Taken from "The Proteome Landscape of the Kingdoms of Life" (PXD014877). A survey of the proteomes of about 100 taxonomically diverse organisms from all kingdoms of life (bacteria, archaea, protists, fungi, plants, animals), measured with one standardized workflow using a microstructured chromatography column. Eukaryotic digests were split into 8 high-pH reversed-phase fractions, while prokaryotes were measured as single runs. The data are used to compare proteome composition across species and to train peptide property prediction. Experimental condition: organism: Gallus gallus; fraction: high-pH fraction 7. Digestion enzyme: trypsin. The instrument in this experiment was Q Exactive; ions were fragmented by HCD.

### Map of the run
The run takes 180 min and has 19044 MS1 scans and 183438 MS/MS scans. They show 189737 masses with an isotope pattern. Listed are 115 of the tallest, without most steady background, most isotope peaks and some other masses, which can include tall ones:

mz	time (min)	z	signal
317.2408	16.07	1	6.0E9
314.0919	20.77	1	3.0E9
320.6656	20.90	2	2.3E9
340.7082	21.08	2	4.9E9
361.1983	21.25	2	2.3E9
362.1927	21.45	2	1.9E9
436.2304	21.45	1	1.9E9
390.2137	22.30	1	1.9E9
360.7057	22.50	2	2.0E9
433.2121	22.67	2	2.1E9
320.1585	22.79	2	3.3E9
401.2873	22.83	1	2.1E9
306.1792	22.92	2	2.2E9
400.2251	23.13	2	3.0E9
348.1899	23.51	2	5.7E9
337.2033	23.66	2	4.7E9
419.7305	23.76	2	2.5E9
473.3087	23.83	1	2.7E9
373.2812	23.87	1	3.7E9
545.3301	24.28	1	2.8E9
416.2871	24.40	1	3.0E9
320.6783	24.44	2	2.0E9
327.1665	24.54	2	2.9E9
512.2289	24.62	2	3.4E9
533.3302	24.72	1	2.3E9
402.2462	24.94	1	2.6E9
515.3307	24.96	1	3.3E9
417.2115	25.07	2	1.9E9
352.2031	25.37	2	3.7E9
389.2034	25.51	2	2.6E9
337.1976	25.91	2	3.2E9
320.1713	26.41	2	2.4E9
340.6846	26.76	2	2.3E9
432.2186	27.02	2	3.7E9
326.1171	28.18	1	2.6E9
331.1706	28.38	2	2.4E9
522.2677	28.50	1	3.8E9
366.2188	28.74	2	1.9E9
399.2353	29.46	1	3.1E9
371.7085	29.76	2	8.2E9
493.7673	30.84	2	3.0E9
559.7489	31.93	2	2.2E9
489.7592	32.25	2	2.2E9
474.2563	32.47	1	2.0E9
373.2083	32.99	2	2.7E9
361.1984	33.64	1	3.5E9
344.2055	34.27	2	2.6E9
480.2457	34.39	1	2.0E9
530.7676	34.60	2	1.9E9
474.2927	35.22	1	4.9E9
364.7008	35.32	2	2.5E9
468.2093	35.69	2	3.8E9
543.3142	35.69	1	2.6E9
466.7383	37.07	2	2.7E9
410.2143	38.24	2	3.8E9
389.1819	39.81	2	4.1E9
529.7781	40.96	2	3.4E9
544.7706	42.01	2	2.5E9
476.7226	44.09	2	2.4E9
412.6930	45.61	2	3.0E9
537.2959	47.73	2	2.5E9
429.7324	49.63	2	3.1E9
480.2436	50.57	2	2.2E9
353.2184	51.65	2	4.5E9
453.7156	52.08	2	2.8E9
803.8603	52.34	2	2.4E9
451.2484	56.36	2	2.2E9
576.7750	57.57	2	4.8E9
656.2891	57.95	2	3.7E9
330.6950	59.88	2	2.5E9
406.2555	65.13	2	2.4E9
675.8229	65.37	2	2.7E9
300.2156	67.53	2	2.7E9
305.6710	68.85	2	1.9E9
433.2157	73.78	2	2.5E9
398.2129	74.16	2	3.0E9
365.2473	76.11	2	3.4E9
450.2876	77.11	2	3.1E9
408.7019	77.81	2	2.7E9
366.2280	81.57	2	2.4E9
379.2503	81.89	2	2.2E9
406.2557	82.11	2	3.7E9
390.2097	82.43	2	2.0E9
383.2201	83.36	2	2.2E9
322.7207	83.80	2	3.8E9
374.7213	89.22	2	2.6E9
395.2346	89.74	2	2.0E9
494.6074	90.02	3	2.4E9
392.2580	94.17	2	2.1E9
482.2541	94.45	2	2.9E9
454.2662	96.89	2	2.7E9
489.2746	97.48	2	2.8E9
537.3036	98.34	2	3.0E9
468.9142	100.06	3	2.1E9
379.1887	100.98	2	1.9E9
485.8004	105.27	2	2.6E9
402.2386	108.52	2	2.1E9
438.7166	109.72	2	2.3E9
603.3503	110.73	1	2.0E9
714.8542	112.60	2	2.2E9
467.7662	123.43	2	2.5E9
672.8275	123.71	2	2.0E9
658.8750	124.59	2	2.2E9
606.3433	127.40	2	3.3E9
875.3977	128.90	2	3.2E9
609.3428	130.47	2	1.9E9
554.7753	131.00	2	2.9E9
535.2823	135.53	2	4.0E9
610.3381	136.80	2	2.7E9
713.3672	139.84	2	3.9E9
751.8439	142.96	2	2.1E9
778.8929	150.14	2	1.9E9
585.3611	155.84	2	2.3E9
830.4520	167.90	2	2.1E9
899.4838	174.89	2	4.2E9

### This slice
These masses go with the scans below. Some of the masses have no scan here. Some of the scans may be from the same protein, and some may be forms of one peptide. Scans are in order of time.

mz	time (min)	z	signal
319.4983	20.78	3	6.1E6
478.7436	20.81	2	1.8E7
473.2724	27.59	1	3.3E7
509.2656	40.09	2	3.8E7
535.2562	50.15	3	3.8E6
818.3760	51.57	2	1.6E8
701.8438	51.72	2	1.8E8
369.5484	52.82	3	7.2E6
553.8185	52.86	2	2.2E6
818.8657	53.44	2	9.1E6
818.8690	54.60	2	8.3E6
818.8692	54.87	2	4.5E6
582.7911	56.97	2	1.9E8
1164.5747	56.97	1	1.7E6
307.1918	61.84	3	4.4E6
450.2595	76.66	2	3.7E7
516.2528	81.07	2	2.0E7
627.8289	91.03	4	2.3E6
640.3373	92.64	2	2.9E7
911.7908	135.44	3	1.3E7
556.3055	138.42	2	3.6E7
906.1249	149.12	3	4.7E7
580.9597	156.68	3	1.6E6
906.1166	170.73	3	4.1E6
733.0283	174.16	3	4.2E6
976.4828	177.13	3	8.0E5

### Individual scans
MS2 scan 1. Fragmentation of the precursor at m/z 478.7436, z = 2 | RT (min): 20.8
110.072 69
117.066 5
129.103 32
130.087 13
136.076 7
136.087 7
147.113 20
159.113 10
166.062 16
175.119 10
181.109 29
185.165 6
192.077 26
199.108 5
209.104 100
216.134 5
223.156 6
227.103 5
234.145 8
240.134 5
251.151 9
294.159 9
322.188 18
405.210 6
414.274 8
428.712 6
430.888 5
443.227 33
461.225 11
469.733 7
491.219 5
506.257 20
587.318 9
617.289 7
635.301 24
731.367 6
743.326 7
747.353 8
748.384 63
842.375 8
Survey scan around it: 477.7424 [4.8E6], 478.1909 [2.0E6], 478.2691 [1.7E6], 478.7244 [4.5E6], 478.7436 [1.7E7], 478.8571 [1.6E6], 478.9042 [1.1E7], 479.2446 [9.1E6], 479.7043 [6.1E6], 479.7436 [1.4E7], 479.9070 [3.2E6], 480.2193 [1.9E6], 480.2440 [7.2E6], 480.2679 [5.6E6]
Suggested sequence: AHLETGNSK - 99%
Identified fragments:
m/z 209.104: b2
m/z 110.072: imm. H
m/z 748.384: y7
m/z 443.227: y8^2
m/z 129.103: y1-18
m/z 181.109: a2
m/z 635.301: y6
m/z 506.257: y5
m/z 147.113: y1
m/z 322.188: b3
m/z 130.087: y1-17
m/z 251.151: int(HL)
m/z 234.145: y2
m/z 617.289: y6-18
m/z 223.156: int(HL-28)
m/z 405.210: y4
m/z 216.134: y2-18

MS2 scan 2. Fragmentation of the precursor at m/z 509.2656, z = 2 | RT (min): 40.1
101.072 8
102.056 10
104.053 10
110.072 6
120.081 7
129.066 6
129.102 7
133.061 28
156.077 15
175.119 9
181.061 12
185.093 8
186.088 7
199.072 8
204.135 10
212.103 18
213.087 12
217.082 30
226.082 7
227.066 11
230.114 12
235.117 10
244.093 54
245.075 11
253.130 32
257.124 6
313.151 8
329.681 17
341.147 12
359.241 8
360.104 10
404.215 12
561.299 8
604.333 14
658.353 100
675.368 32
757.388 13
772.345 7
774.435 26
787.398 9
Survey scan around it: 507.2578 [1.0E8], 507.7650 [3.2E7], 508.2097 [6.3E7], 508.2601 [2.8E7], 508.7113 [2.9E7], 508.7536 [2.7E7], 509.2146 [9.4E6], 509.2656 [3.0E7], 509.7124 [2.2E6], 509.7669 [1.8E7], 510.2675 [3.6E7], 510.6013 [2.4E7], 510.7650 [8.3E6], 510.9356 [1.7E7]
Suggested sequence: DQVATVAEGK - 99%
Identified fragments:
m/z 244.093: b2
m/z 675.368: y7
m/z 774.435: y8
m/z 604.333: y6
m/z 404.215: y4
m/z 227.066: b2-17
m/z 102.056: imm. E
m/z 204.135: y2
m/z 101.072: imm. Q
m/z 226.082: b2-18
m/z 129.102: y1-18

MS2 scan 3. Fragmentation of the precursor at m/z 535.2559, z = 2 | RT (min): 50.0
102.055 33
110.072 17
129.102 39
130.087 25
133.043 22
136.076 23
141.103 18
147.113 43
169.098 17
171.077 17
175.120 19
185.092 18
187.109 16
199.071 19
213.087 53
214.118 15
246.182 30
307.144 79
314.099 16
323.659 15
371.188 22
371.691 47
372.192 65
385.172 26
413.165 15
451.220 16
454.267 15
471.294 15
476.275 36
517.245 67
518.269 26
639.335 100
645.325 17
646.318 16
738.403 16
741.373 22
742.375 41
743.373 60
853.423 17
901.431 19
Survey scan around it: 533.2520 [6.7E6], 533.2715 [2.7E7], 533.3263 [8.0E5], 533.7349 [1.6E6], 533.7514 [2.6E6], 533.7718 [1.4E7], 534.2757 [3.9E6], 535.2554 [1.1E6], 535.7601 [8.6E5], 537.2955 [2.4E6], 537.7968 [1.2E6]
Suggested sequence: ESDVYTEVK - 99%
Identified fragments:
m/z 639.335: y5
m/z 147.113: y1
m/z 129.102: y1-18
m/z 476.275: y4
m/z 102.055: a1
m/z 246.182: y2
m/z 130.087: y1-17
m/z 136.076: imm. Y
m/z 199.071: b2-18
m/z 853.423: y7
m/z 738.403: y6
m/z 314.099: b3-18
m/z 413.165: b4-18

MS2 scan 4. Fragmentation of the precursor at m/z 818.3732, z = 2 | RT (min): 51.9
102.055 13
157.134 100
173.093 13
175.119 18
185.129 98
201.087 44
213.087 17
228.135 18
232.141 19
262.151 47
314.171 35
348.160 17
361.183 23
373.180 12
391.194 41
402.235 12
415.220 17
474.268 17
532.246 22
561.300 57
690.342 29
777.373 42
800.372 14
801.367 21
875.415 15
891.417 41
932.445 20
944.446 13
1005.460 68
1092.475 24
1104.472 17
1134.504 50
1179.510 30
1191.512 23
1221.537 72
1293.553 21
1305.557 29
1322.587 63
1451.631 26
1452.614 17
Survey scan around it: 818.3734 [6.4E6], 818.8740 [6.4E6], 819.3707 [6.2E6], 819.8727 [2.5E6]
Suggested sequence: ALETSENNSEGLESR - 99%
Identified fragments:
m/z 157.134: a2
m/z 185.129: b2
m/z 1221.537: y11
m/z 1005.460: y9
m/z 1322.587: y12
m/z 561.300: y5
m/z 1134.504: y10
m/z 262.151: y2
m/z 777.373: y7
m/z 891.417: y8
m/z 391.194: y3
m/z 314.171: b3
m/z 690.342: y6
m/z 1305.557: y12-17
m/z 1451.631: y13
m/z 175.119: y1
m/z 415.220: b4
m/z 102.055: imm. E
m/z 373.180: y3-18

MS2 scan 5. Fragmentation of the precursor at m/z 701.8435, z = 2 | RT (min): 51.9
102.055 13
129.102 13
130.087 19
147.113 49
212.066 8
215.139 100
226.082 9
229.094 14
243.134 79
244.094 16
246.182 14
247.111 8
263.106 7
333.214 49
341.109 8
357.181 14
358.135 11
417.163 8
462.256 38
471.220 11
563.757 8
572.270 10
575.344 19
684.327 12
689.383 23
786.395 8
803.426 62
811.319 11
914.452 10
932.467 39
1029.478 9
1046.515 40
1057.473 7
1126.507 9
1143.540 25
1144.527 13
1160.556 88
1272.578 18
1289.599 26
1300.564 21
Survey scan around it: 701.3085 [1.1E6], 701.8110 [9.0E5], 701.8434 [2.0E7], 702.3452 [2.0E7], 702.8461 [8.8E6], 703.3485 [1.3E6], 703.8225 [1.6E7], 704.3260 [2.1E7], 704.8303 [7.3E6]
Suggested sequence: IENNENNLESVK - 99%
Identified fragments:
m/z 215.139: a2
m/z 1160.556: y10
m/z 243.134: b2
m/z 803.426: y7
m/z 333.214: y3
m/z 147.113: y1
m/z 1046.515: y9
m/z 932.467: y8
m/z 462.256: y4
m/z 1289.599: y11
m/z 1143.540: y10-17
m/z 689.383: y6
m/z 130.087: y1-17
m/z 575.344: y5
m/z 1272.578: y11-17
m/z 244.094: int(EN)
m/z 357.181: b3
m/z 246.182: y2
m/z 229.094: int(NN)
m/z 102.055: imm. E
m/z 129.102: y1-18
m/z 471.220: b4
m/z 358.135: int(ENN)
m/z 811.319: b7-17
m/z 914.452: y8-18
m/z 572.270: y10-17^2
m/z 226.082: int(EN-18)
m/z 1029.478: y9-17
m/z 786.395: y7-17

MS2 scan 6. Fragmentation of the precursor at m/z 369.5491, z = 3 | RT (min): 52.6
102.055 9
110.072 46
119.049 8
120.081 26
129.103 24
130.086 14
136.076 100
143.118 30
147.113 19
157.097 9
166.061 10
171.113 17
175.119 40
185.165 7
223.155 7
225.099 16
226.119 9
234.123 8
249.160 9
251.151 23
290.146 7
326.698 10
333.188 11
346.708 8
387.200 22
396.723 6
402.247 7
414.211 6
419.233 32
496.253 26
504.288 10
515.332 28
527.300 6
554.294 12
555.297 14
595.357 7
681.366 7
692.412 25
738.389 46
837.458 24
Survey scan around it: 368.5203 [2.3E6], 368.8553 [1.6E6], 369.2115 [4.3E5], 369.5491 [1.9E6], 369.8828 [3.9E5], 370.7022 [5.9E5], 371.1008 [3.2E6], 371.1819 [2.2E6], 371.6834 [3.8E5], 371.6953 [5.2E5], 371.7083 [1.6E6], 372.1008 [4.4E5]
Suggested sequence: VGIVGK[Carbamidomethyl]YGTR - 90%
Identified fragments:
m/z 136.076: imm. Y
m/z 738.389: y6
m/z 175.119: y1
m/z 419.233: y7^2
m/z 143.118: int(GI-28)
m/z 496.253: y4
m/z 129.103: a2
m/z 837.458: y7
m/z 171.113: int(GI)
m/z 333.188: y3
m/z 504.288: y9^2
m/z 157.097: b2
m/z 681.366: y5

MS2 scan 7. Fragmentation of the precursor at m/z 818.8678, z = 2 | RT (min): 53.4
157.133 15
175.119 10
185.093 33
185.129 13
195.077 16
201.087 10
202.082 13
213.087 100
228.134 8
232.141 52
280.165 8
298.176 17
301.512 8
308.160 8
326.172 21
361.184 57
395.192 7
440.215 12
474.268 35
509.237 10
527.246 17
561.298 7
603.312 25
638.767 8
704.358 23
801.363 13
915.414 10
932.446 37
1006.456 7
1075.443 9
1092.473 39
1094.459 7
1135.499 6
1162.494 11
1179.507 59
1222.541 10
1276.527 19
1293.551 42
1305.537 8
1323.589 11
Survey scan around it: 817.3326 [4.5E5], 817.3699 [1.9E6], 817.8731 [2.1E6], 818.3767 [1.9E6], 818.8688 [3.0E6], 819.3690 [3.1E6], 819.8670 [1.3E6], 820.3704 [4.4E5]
Suggested sequence: ALETSEN[Deamidated]NSEGLESR - 45%; or ALETSENN[Deamidated]SEGLESR - 35%
The peaks do not settle the modification site.
Identified fragments (first sequence):
m/z 157.133: a2
m/z 185.129: b2
m/z 1323.589: y12
m/z 1222.541: y11
m/z 175.119: y1
m/z 1305.537: y12-18
m/z 1006.456: y9
m/z 561.298: y5
m/z 1135.499: y10

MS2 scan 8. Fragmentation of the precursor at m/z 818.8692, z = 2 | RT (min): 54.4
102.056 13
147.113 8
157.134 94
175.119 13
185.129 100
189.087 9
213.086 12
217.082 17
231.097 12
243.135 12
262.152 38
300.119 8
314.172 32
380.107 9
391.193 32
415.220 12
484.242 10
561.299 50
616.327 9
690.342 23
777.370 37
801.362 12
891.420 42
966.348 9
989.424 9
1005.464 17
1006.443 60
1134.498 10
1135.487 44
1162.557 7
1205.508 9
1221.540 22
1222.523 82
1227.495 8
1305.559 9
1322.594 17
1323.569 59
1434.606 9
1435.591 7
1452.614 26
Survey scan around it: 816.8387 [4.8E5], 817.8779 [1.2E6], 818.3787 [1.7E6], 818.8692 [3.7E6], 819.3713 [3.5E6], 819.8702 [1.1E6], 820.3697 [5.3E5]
Against scan 4, the neutral mass is about 0.99 Da heavier. Shared peaks include that scan's b4, y1, y2, y3, y5, y6, y7 and y8. Shifted by that mass: scan 4's y9 to 1006.443, y10 to 1135.487, y11 to 1222.523, y12 to 1323.569, y13 to 1452.614.
Suggested sequence: ALETSEN[Deamidated]NSEGLESR - 95%
Identified fragments:
m/z 185.129: b2
m/z 157.134: a2
m/z 1222.523: y11
m/z 1006.443: y9
m/z 1323.569: y12
m/z 561.299: y5
m/z 1135.487: y10
m/z 891.420: y8
m/z 262.152: y2
m/z 777.370: y7
m/z 391.193: y3
m/z 314.172: b3
m/z 1452.614: y13
m/z 690.342: y6
m/z 217.082: int(SE)
m/z 102.056: imm. E
m/z 175.119: y1
m/z 231.097: int(ET)
m/z 213.086: int(ET-18)
m/z 243.135: int(LE)
m/z 415.220: b4
m/z 484.242: b5-18
m/z 189.087: int(TS)
m/z 989.424: y9-17
m/z 1305.559: y12-18
m/z 1434.606: y13-18
m/z 1435.591: y13-17

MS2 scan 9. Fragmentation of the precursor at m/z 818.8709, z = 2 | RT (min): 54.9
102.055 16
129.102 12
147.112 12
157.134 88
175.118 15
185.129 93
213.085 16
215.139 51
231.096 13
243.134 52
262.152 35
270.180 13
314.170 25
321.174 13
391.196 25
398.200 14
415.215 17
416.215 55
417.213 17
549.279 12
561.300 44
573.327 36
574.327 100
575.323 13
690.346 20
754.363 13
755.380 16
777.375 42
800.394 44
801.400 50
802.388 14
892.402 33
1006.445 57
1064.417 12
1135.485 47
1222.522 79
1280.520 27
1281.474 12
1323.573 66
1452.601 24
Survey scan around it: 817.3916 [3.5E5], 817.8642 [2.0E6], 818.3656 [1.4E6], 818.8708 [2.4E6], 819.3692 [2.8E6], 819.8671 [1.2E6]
The same precursor as scan 8. A modification may sit on another residue here, which would move the fragments between the two sites. Recurring here: that scan's y5, y6, y7, y9, y10, y11, y12 and y13.
Suggested sequence: ALETSENN[Deamidated]SEGLESR - 98%
Identified fragments:
m/z 185.129: b2
m/z 157.134: a2
m/z 1222.522: y11
m/z 1323.573: y12
m/z 1006.445: y9
m/z 243.134: int(LE)
m/z 215.139: int(LE-28)
m/z 1135.485: y10
m/z 561.300: y5
m/z 777.375: y7
m/z 262.152: y2
m/z 892.402: y8
m/z 391.196: y3
m/z 314.170: b3
m/z 1452.601: y13
m/z 690.346: y6
m/z 415.215: b4
m/z 102.055: imm. E
m/z 175.118: y1
m/z 231.096: int(ET)

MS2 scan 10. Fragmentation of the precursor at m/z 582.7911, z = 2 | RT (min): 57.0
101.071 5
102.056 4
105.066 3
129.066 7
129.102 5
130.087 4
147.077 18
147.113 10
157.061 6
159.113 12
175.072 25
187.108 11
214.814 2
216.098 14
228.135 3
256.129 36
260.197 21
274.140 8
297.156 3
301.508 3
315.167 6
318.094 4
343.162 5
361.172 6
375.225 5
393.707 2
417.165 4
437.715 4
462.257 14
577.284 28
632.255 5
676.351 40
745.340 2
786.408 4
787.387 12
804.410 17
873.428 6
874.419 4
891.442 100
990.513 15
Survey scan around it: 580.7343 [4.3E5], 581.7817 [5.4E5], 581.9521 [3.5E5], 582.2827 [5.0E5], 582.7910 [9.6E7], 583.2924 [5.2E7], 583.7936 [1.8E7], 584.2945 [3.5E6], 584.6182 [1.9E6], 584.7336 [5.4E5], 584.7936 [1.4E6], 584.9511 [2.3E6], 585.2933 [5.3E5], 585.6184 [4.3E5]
Suggested sequence: SSVSQVDSDLK - 99%
Identified fragments:
m/z 891.442: y8
m/z 676.351: y6
m/z 256.129: b3-18
m/z 577.284: y5
m/z 175.072: b2
m/z 260.197: y2
m/z 147.077: a2
m/z 804.410: y7
m/z 990.513: y9
m/z 462.257: y4
m/z 216.098: int(SQ)
m/z 159.113: int(SV-28)
m/z 787.387: y7-17
m/z 187.108: int(SV)
m/z 147.113: y1
m/z 274.140: b3
m/z 157.061: b2-18
m/z 315.167: int(VSQ)
m/z 361.172: b4
m/z 873.428: y8-18
m/z 129.102: y1-18
m/z 375.225: y3
m/z 101.071: imm. Q
m/z 343.162: b4-18
m/z 417.165: int(VDSD)
m/z 786.408: y7-18
m/z 874.419: y8-17
m/z 318.094: int(DSD)
m/z 437.715: y8-17^2
m/z 130.087: y1-17
m/z 297.156: int(VSQ-18)
m/z 228.135: int(QV)
m/z 393.707: y7-18^2

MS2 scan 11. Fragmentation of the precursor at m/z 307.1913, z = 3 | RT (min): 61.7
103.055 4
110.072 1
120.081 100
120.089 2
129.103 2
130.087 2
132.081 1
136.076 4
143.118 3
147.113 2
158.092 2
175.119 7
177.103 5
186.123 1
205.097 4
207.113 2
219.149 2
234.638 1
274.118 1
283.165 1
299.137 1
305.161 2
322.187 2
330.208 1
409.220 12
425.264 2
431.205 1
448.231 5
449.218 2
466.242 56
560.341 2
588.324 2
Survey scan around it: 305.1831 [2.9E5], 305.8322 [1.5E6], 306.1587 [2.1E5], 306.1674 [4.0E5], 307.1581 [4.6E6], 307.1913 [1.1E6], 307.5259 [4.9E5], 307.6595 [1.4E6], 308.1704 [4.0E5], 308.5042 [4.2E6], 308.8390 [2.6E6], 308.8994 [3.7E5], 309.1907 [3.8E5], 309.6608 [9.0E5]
Suggested sequence: LFVK[Carbamidomethyl]VEK - 35%
Identified fragments:
m/z 120.081: imm. F
m/z 560.341: y4
m/z 147.113: y1
m/z 129.103: y1-18
m/z 130.087: y1-17
m/z 330.208: y5^2

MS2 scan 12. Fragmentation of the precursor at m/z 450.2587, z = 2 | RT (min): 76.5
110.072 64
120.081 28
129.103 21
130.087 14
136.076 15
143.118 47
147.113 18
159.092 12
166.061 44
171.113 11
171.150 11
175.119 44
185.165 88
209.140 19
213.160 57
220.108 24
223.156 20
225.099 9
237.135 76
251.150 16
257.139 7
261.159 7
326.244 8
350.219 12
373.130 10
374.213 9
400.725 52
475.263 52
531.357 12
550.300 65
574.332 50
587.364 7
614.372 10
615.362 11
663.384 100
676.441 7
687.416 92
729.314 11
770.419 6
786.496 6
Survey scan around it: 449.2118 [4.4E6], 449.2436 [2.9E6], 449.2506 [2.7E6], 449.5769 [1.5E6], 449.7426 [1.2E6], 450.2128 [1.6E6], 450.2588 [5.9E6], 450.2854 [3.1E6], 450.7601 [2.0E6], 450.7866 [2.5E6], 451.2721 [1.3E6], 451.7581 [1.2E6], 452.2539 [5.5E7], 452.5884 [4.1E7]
Suggested sequence: VHIFIDR - 60%; or VHLVFER - 30%
More than one peptide fits the precursor and some of the fragments.
Identified fragments (first sequence):
m/z 663.384: y5
m/z 237.135: b2
m/z 550.300: y4
m/z 110.072: imm. H
m/z 400.725: y6^2
m/z 175.119: y1
m/z 120.081: imm. F
m/z 209.140: a2
m/z 350.219: b3

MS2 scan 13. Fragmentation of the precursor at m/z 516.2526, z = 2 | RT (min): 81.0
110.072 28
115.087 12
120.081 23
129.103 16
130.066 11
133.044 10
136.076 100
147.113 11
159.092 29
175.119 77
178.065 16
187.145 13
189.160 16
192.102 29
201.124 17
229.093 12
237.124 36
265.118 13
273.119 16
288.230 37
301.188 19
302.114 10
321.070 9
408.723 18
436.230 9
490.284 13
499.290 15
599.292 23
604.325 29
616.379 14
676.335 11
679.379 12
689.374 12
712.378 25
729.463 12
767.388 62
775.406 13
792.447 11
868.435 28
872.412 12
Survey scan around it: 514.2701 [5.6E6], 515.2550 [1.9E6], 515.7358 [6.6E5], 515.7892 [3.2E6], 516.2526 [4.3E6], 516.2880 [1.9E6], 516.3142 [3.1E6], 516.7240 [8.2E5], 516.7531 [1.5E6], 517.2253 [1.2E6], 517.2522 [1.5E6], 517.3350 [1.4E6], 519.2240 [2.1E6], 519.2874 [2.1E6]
Suggested sequence: YTYNMLAR - 99%
Identified fragments:
m/z 136.076: imm. Y
m/z 175.119: y1
m/z 767.388: y6
m/z 237.124: a2
m/z 604.325: y5
m/z 868.435: y7
m/z 490.284: y4
m/z 265.118: b2
Probable second peptide in the scan: C[Carbamidomethyl]C[Carbamidomethyl]LYNFR/2 at m/z 516.72, with b2 321.070, y3 436.230, y4 599.292, y5 712.378, y6 872.412

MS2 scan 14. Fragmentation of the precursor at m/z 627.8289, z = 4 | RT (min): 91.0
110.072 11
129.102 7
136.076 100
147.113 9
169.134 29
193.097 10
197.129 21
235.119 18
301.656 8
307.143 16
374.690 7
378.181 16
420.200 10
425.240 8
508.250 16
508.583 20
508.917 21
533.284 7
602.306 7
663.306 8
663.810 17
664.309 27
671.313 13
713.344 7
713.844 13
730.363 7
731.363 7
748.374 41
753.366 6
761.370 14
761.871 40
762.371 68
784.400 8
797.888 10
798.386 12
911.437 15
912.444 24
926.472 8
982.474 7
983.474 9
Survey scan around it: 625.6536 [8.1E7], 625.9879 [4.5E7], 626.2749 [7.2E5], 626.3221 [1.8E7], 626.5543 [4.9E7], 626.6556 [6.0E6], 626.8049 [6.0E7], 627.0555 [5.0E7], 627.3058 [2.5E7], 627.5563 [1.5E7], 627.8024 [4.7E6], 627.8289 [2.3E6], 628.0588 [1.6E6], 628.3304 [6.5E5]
Suggested sequence: no confident match

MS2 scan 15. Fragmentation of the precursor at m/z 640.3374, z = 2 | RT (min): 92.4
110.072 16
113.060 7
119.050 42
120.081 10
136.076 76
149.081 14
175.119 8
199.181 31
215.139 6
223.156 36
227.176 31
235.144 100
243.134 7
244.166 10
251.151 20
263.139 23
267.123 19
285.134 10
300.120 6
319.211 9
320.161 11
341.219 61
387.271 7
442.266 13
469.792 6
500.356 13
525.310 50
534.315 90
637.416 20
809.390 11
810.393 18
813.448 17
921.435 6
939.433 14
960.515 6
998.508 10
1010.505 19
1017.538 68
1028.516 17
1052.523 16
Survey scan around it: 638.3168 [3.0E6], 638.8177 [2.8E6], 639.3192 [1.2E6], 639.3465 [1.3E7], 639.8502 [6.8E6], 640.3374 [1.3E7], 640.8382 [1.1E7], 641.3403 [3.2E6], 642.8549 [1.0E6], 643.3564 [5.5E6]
Suggested sequence: YVGFGNTVTPPK - 99%
Identified fragments:
m/z 235.144: a2
m/z 136.076: imm. Y
m/z 1017.538: y10
m/z 341.219: y3
m/z 263.139: b2
m/z 813.448: y8
m/z 442.266: y4
m/z 320.161: b3
m/z 244.166: y2
m/z 120.081: imm. F
m/z 960.515: y9

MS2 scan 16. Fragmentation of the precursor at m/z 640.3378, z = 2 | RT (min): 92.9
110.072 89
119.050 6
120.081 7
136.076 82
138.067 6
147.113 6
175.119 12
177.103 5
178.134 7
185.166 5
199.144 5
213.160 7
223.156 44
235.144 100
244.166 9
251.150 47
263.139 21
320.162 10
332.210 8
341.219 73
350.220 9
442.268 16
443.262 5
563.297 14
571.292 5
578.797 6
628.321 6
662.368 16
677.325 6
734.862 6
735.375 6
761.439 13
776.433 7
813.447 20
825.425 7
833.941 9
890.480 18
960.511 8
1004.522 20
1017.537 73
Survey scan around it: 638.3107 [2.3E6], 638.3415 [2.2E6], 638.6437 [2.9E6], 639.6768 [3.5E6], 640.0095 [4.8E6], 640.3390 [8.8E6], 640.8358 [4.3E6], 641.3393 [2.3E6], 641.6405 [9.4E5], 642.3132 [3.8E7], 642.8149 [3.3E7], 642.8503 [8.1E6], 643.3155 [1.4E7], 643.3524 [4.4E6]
The same precursor as scan 15. Recurring here: scan 15's b2, b3, y2, y3, y4, y8, y9 and y10.
Suggested sequence: YVGFGNTVTPPK - 99%
Identified fragments:
m/z 235.144: a2
m/z 136.076: imm. Y
m/z 341.219: y3
m/z 1017.537: y10
m/z 263.139: b2
m/z 813.447: y8
m/z 442.268: y4
m/z 320.162: b3
m/z 244.166: y2
m/z 960.511: y9
m/z 120.081: imm. F
m/z 147.113: y1
Probable second peptide in the scan: HLVVVNNHNEVVGMVTR/3 at m/z 639.68, with y1 175.119, b2 251.150, b3 350.220, y5 563.297, y6 662.368, y7 761.439, y8 890.480, y9 1004.522

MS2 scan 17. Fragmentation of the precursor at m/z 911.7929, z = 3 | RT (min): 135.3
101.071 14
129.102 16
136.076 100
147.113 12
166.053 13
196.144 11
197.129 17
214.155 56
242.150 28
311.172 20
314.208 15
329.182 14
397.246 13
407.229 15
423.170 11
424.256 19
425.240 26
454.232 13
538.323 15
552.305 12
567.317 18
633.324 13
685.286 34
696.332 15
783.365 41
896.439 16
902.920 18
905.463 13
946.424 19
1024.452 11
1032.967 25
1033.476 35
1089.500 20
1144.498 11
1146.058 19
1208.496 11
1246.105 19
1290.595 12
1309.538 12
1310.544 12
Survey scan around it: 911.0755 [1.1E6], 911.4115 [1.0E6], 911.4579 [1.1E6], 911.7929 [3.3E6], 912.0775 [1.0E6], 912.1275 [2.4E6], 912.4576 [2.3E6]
Suggested sequence: QISILLNQGSLQM[Oxidation]GEAHSQEYLEK picked at isotope +1 - 90%
Identified fragments:
m/z 136.076: imm. Y
m/z 214.155: a2
m/z 1033.476: y8
m/z 242.150: b2
m/z 425.240: b4-17
m/z 1032.967: y18^2
m/z 311.172: b3-18
m/z 1089.500: y19^2
m/z 1146.058: y20^2
m/z 1246.105: y22^2
m/z 424.256: b4-18
m/z 902.920: y16-18^2
m/z 129.102: y1-18
m/z 896.439: y7
m/z 538.323: b5-17
m/z 314.208: int(ISI)
m/z 101.071: a1
m/z 329.182: b3
m/z 905.463: parent-18^3
m/z 1290.595: y11
m/z 147.113: y1
m/z 552.305: y4
m/z 1024.452: y18-17^2

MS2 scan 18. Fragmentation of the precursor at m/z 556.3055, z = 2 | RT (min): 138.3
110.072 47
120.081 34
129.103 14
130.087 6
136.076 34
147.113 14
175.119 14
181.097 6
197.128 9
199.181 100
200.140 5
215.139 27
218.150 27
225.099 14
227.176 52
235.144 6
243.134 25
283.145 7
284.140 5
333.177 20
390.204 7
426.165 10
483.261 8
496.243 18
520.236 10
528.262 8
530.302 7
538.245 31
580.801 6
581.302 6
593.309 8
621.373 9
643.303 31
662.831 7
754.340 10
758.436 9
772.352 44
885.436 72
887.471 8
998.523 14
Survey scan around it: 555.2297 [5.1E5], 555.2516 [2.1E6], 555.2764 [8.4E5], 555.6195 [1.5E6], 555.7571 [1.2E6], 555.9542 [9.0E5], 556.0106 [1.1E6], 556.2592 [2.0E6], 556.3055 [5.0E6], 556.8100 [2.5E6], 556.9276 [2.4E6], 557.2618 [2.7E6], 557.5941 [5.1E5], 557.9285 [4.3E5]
Suggested sequence: LLIEFYDAK - 99%
Identified fragments:
m/z 199.181: a2
m/z 885.436: y7
m/z 227.176: b2
m/z 772.352: y6
m/z 136.076: imm. Y
m/z 120.081: imm. F
m/z 643.303: y5
m/z 215.139: int(IE-28)
m/z 218.150: y2
m/z 243.134: int(IE)
m/z 333.177: y3
m/z 496.243: y4
m/z 147.113: y1
m/z 998.523: y8
m/z 129.103: y1-18
m/z 426.165: int(FYD)
m/z 754.340: y6-18
m/z 390.204: int(IEF)
m/z 130.087: y1-17
m/z 200.140: y2-18

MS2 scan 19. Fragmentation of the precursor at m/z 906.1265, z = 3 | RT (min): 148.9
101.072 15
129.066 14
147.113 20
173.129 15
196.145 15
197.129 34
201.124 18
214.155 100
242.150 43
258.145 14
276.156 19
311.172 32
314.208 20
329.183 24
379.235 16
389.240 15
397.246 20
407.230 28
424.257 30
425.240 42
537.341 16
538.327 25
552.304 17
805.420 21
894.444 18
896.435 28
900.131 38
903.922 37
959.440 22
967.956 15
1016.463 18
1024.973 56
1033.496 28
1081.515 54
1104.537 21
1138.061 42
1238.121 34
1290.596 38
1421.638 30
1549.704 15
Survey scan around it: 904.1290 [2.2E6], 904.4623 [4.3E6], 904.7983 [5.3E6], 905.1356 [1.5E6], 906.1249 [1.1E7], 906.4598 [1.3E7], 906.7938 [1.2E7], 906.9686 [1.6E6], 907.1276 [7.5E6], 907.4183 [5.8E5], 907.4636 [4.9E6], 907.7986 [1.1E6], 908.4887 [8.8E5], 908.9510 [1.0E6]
Suggested sequence: QISILLNQGSLQMGEAHSQEYLEK - 99%
Identified fragments:
m/z 214.155: a2
m/z 1024.973: y18^2
m/z 1081.515: y19^2
m/z 242.150: b2
m/z 1138.061: y20^2
m/z 425.240: b4-17
m/z 1290.596: y11
m/z 900.131: parent-18^3
m/z 903.922: y16^2
m/z 1238.121: y22^2
m/z 311.172: b3-18
m/z 424.257: b4-18
m/z 1421.638: y12
m/z 1033.496: y8
m/z 896.435: y7
m/z 538.327: b5-17
m/z 329.183: b3
m/z 959.440: y17-17^2
m/z 1104.537: y9
m/z 314.208: int(ISI)
m/z 147.113: y1
m/z 276.156: y2
m/z 201.124: int(IS)
m/z 1016.463: y8-17
m/z 552.304: y4
m/z 537.341: b5-18
m/z 389.240: y3
m/z 1549.704: y13
m/z 101.072: a1
m/z 173.129: int(IS-28)
m/z 967.956: y17^2
m/z 258.145: y2-18

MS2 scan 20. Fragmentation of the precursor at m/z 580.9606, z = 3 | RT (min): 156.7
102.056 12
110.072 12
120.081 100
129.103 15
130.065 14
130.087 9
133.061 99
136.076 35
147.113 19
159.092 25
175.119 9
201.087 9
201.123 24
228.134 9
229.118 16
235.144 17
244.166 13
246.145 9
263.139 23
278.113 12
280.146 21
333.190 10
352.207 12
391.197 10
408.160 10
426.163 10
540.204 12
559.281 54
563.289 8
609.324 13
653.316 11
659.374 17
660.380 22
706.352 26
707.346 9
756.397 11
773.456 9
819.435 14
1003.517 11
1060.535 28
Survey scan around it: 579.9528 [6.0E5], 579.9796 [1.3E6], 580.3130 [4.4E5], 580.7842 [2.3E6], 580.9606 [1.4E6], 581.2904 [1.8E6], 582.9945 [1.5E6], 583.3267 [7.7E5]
Suggested sequence: AETPM[Oxidation]YLVIFPEGTR picked at isotope +1 - 90%
Identified fragments:
m/z 120.081: imm. F
m/z 559.281: y5
m/z 136.076: imm. Y
m/z 706.352: y6
m/z 280.146: y5^2
m/z 819.435: y7
m/z 102.056: imm. E
m/z 333.190: y3
m/z 408.160: int(PM[Oxidation]Y)
m/z 175.119: y1
m/z 201.087: b2

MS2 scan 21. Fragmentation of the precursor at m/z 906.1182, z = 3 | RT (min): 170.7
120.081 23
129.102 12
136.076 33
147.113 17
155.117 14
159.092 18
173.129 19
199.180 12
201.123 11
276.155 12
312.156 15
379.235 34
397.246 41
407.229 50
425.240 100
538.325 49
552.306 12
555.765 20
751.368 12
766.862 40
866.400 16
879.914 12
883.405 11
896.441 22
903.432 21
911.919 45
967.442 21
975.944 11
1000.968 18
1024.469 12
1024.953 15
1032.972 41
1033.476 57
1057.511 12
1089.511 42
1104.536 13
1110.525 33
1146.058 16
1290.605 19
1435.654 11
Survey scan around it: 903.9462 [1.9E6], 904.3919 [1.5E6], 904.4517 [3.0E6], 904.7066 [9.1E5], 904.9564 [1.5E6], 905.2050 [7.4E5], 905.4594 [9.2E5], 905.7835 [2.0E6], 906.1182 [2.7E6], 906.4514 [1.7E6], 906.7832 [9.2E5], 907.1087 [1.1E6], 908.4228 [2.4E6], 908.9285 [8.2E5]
Same precursor as scan 19, but 22 min later. The peaks in common include scan 19's y1, y2, y4, y7, y9, y11 and y18^2.
Suggested sequence: QISILLNQGSLQMGEAHSQEYLEK - 90%
Identified fragments:
m/z 425.240: b4-17
m/z 538.325: b5-17
m/z 136.076: imm. Y
m/z 896.441: y7
m/z 1290.605: y11
m/z 147.113: y1
m/z 866.400: y15-18^2
m/z 312.156: b3-17
m/z 1024.953: y18^2
m/z 1104.536: y9
m/z 552.306: y4
m/z 129.102: y1-18
m/z 276.155: y2

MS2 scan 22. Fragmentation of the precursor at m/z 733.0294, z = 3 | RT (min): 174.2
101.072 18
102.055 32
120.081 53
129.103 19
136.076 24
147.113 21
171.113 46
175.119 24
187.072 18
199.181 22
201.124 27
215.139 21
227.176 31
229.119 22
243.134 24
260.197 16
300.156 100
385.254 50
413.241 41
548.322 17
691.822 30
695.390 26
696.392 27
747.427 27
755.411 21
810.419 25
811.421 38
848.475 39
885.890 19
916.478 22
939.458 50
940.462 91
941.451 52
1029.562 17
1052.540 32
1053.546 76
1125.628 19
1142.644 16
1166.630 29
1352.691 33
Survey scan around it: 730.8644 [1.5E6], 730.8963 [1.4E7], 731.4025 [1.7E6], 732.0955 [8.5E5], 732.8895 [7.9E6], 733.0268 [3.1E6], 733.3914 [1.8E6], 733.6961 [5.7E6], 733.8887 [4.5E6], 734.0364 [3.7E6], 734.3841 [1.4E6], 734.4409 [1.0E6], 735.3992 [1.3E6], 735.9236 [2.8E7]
Suggested sequence: SMSGLQGITDMDITSVSDVLK - 60%
Identified fragments:
m/z 848.475: y8
m/z 747.427: y7
m/z 147.113: y1
m/z 129.103: y1-18
m/z 101.072: imm. Q
m/z 260.197: y2

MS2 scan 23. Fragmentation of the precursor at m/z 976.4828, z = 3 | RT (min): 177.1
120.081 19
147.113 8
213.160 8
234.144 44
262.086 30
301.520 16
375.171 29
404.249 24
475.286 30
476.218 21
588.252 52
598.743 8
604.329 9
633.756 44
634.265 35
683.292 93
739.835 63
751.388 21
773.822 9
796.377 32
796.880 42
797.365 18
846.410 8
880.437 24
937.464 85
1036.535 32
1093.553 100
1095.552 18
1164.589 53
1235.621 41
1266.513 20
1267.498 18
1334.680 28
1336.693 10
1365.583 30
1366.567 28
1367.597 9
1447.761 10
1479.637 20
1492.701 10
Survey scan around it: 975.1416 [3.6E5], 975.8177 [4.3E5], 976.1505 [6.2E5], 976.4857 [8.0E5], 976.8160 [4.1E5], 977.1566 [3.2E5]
Suggested sequence: NM[Oxidation]ITGTSQADC[Carbamidomethyl]AVLIVAAGTGEFEAGISK - 90%
Identified fragments:
m/z 937.464: y9
m/z 234.144: y2
m/z 1365.583: b13
m/z 262.086: b2
m/z 475.286: y5
m/z 375.171: b3
m/z 404.249: y4
m/z 880.437: y8
m/z 476.218: b4
m/z 751.388: y7
m/z 1266.513: b12
m/z 120.081: imm. F
m/z 1095.552: y11
m/z 1336.693: y14
m/z 604.329: y6
m/z 147.113: y1

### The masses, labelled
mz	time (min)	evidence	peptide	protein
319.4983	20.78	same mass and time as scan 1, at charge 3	AHLETGNSK	HACD4
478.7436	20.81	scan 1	AHLETGNSK	HACD4
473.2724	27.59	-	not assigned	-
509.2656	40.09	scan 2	DQVATVAEGK	ARFGAP1
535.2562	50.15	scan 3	ESDVYTEVK	Cytoskeleton associated protein 4 (A0A8V0YFA7)
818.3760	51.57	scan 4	ALETSENNSEGLESR	Cytoskeleton associated protein 4 (A0A8V0YFA7)
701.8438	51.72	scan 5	IENNENNLESVK	Cytoskeleton associated protein 4 (A0A8V0YFA7)
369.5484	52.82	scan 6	VGIVGK[Carbamidomethyl]YGTR	RPL37A (or a close relative)
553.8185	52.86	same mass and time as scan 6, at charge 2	VGIVGK[Carbamidomethyl]YGTR	RPL37A (or a close relative)
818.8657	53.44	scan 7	ALETSEN[Deamidated]NSEGLESR (site uncertain)	Cytoskeleton associated protein 4 (A0A8V0YFA7)
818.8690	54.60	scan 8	ALETSEN[Deamidated]NSEGLESR	Cytoskeleton associated protein 4 (A0A8V0YFA7)
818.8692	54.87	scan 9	ALETSENN[Deamidated]SEGLESR	Cytoskeleton associated protein 4 (A0A8V0YFA7)
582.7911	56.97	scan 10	SSVSQVDSDLK	Cytoskeleton associated protein 4 (A0A8V0YFA7)
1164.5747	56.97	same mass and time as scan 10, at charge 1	SSVSQVDSDLK	Cytoskeleton associated protein 4 (A0A8V0YFA7)
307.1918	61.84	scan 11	LFVK[Carbamidomethyl]VEK (only a guess)	Cytoskeleton associated protein 4 (A0A8V0YFA7), if the peptide is right
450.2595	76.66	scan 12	VHIFIDR (uncertain)	AGPAT5, if the peptide is right
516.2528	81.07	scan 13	YTYNMLAR	HACD4
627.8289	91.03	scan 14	not assigned	-
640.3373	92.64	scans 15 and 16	YVGFGNTVTPPK	ARFGAP1
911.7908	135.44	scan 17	QISILLNQGSLQM[Oxidation]GEAHSQEYLEK picked at isotope +1	Cytoskeleton associated protein 4 (A0A8V0YFA7)
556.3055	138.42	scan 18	LLIEFYDAK	AGPAT5
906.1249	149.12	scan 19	QISILLNQGSLQMGEAHSQEYLEK	Cytoskeleton associated protein 4 (A0A8V0YFA7)
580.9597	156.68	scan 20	AETPM[Oxidation]YLVIFPEGTR picked at isotope +1	AGPAT5
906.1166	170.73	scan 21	QISILLNQGSLQMGEAHSQEYLEK	Cytoskeleton associated protein 4 (A0A8V0YFA7)
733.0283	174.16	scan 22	SMSGLQGITDMDITSVSDVLK (uncertain)	Cytoskeleton associated protein 4 (A0A8V0YFA7), if the peptide is right
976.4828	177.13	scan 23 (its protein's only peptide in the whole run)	NM[Oxidation]ITGTSQADC[Carbamidomethyl]AVLIVAAGTGEFEAGISK	eEF1alpha2 (or a close relative) (rests on one peptide)

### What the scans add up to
- Scans 1 and 13: 2 peptides of Very-long-chain (3R)-3-hydroxyacyl-CoA dehydratase (HACD4, R4GIV6). These scans cover residues 141-148 and 234-242 of its 246 residues.
- Scans 2, 15 and 16: 2 peptides of ADP-ribosylation factor GTPase-activating protein 1 (ARFGAP1, A0A8V0ZYJ0). These scans cover residues 113-122 and 183-194 of its 429 residues.
- Scans 3, 4, 5, 7, 8, 9, 10, 17, 19 and 21: 5 peptides of Cytoskeleton associated protein 4 (A0A8V0YFA7). These scans cover residues 144-152, 222-236, 333-356, 369-379 and 395-406 of its 430 residues. Scans 11 and 22 may belong here too.
- Scans 18 and 20: 2 peptides of 1-acylglycerol-3-phosphate O-acyltransferase 5 (AGPAT5, A0A8V0XBQ5). These scans cover residues 160-174 and 290-298 of its 363 residues. Scan 12 may belong here too.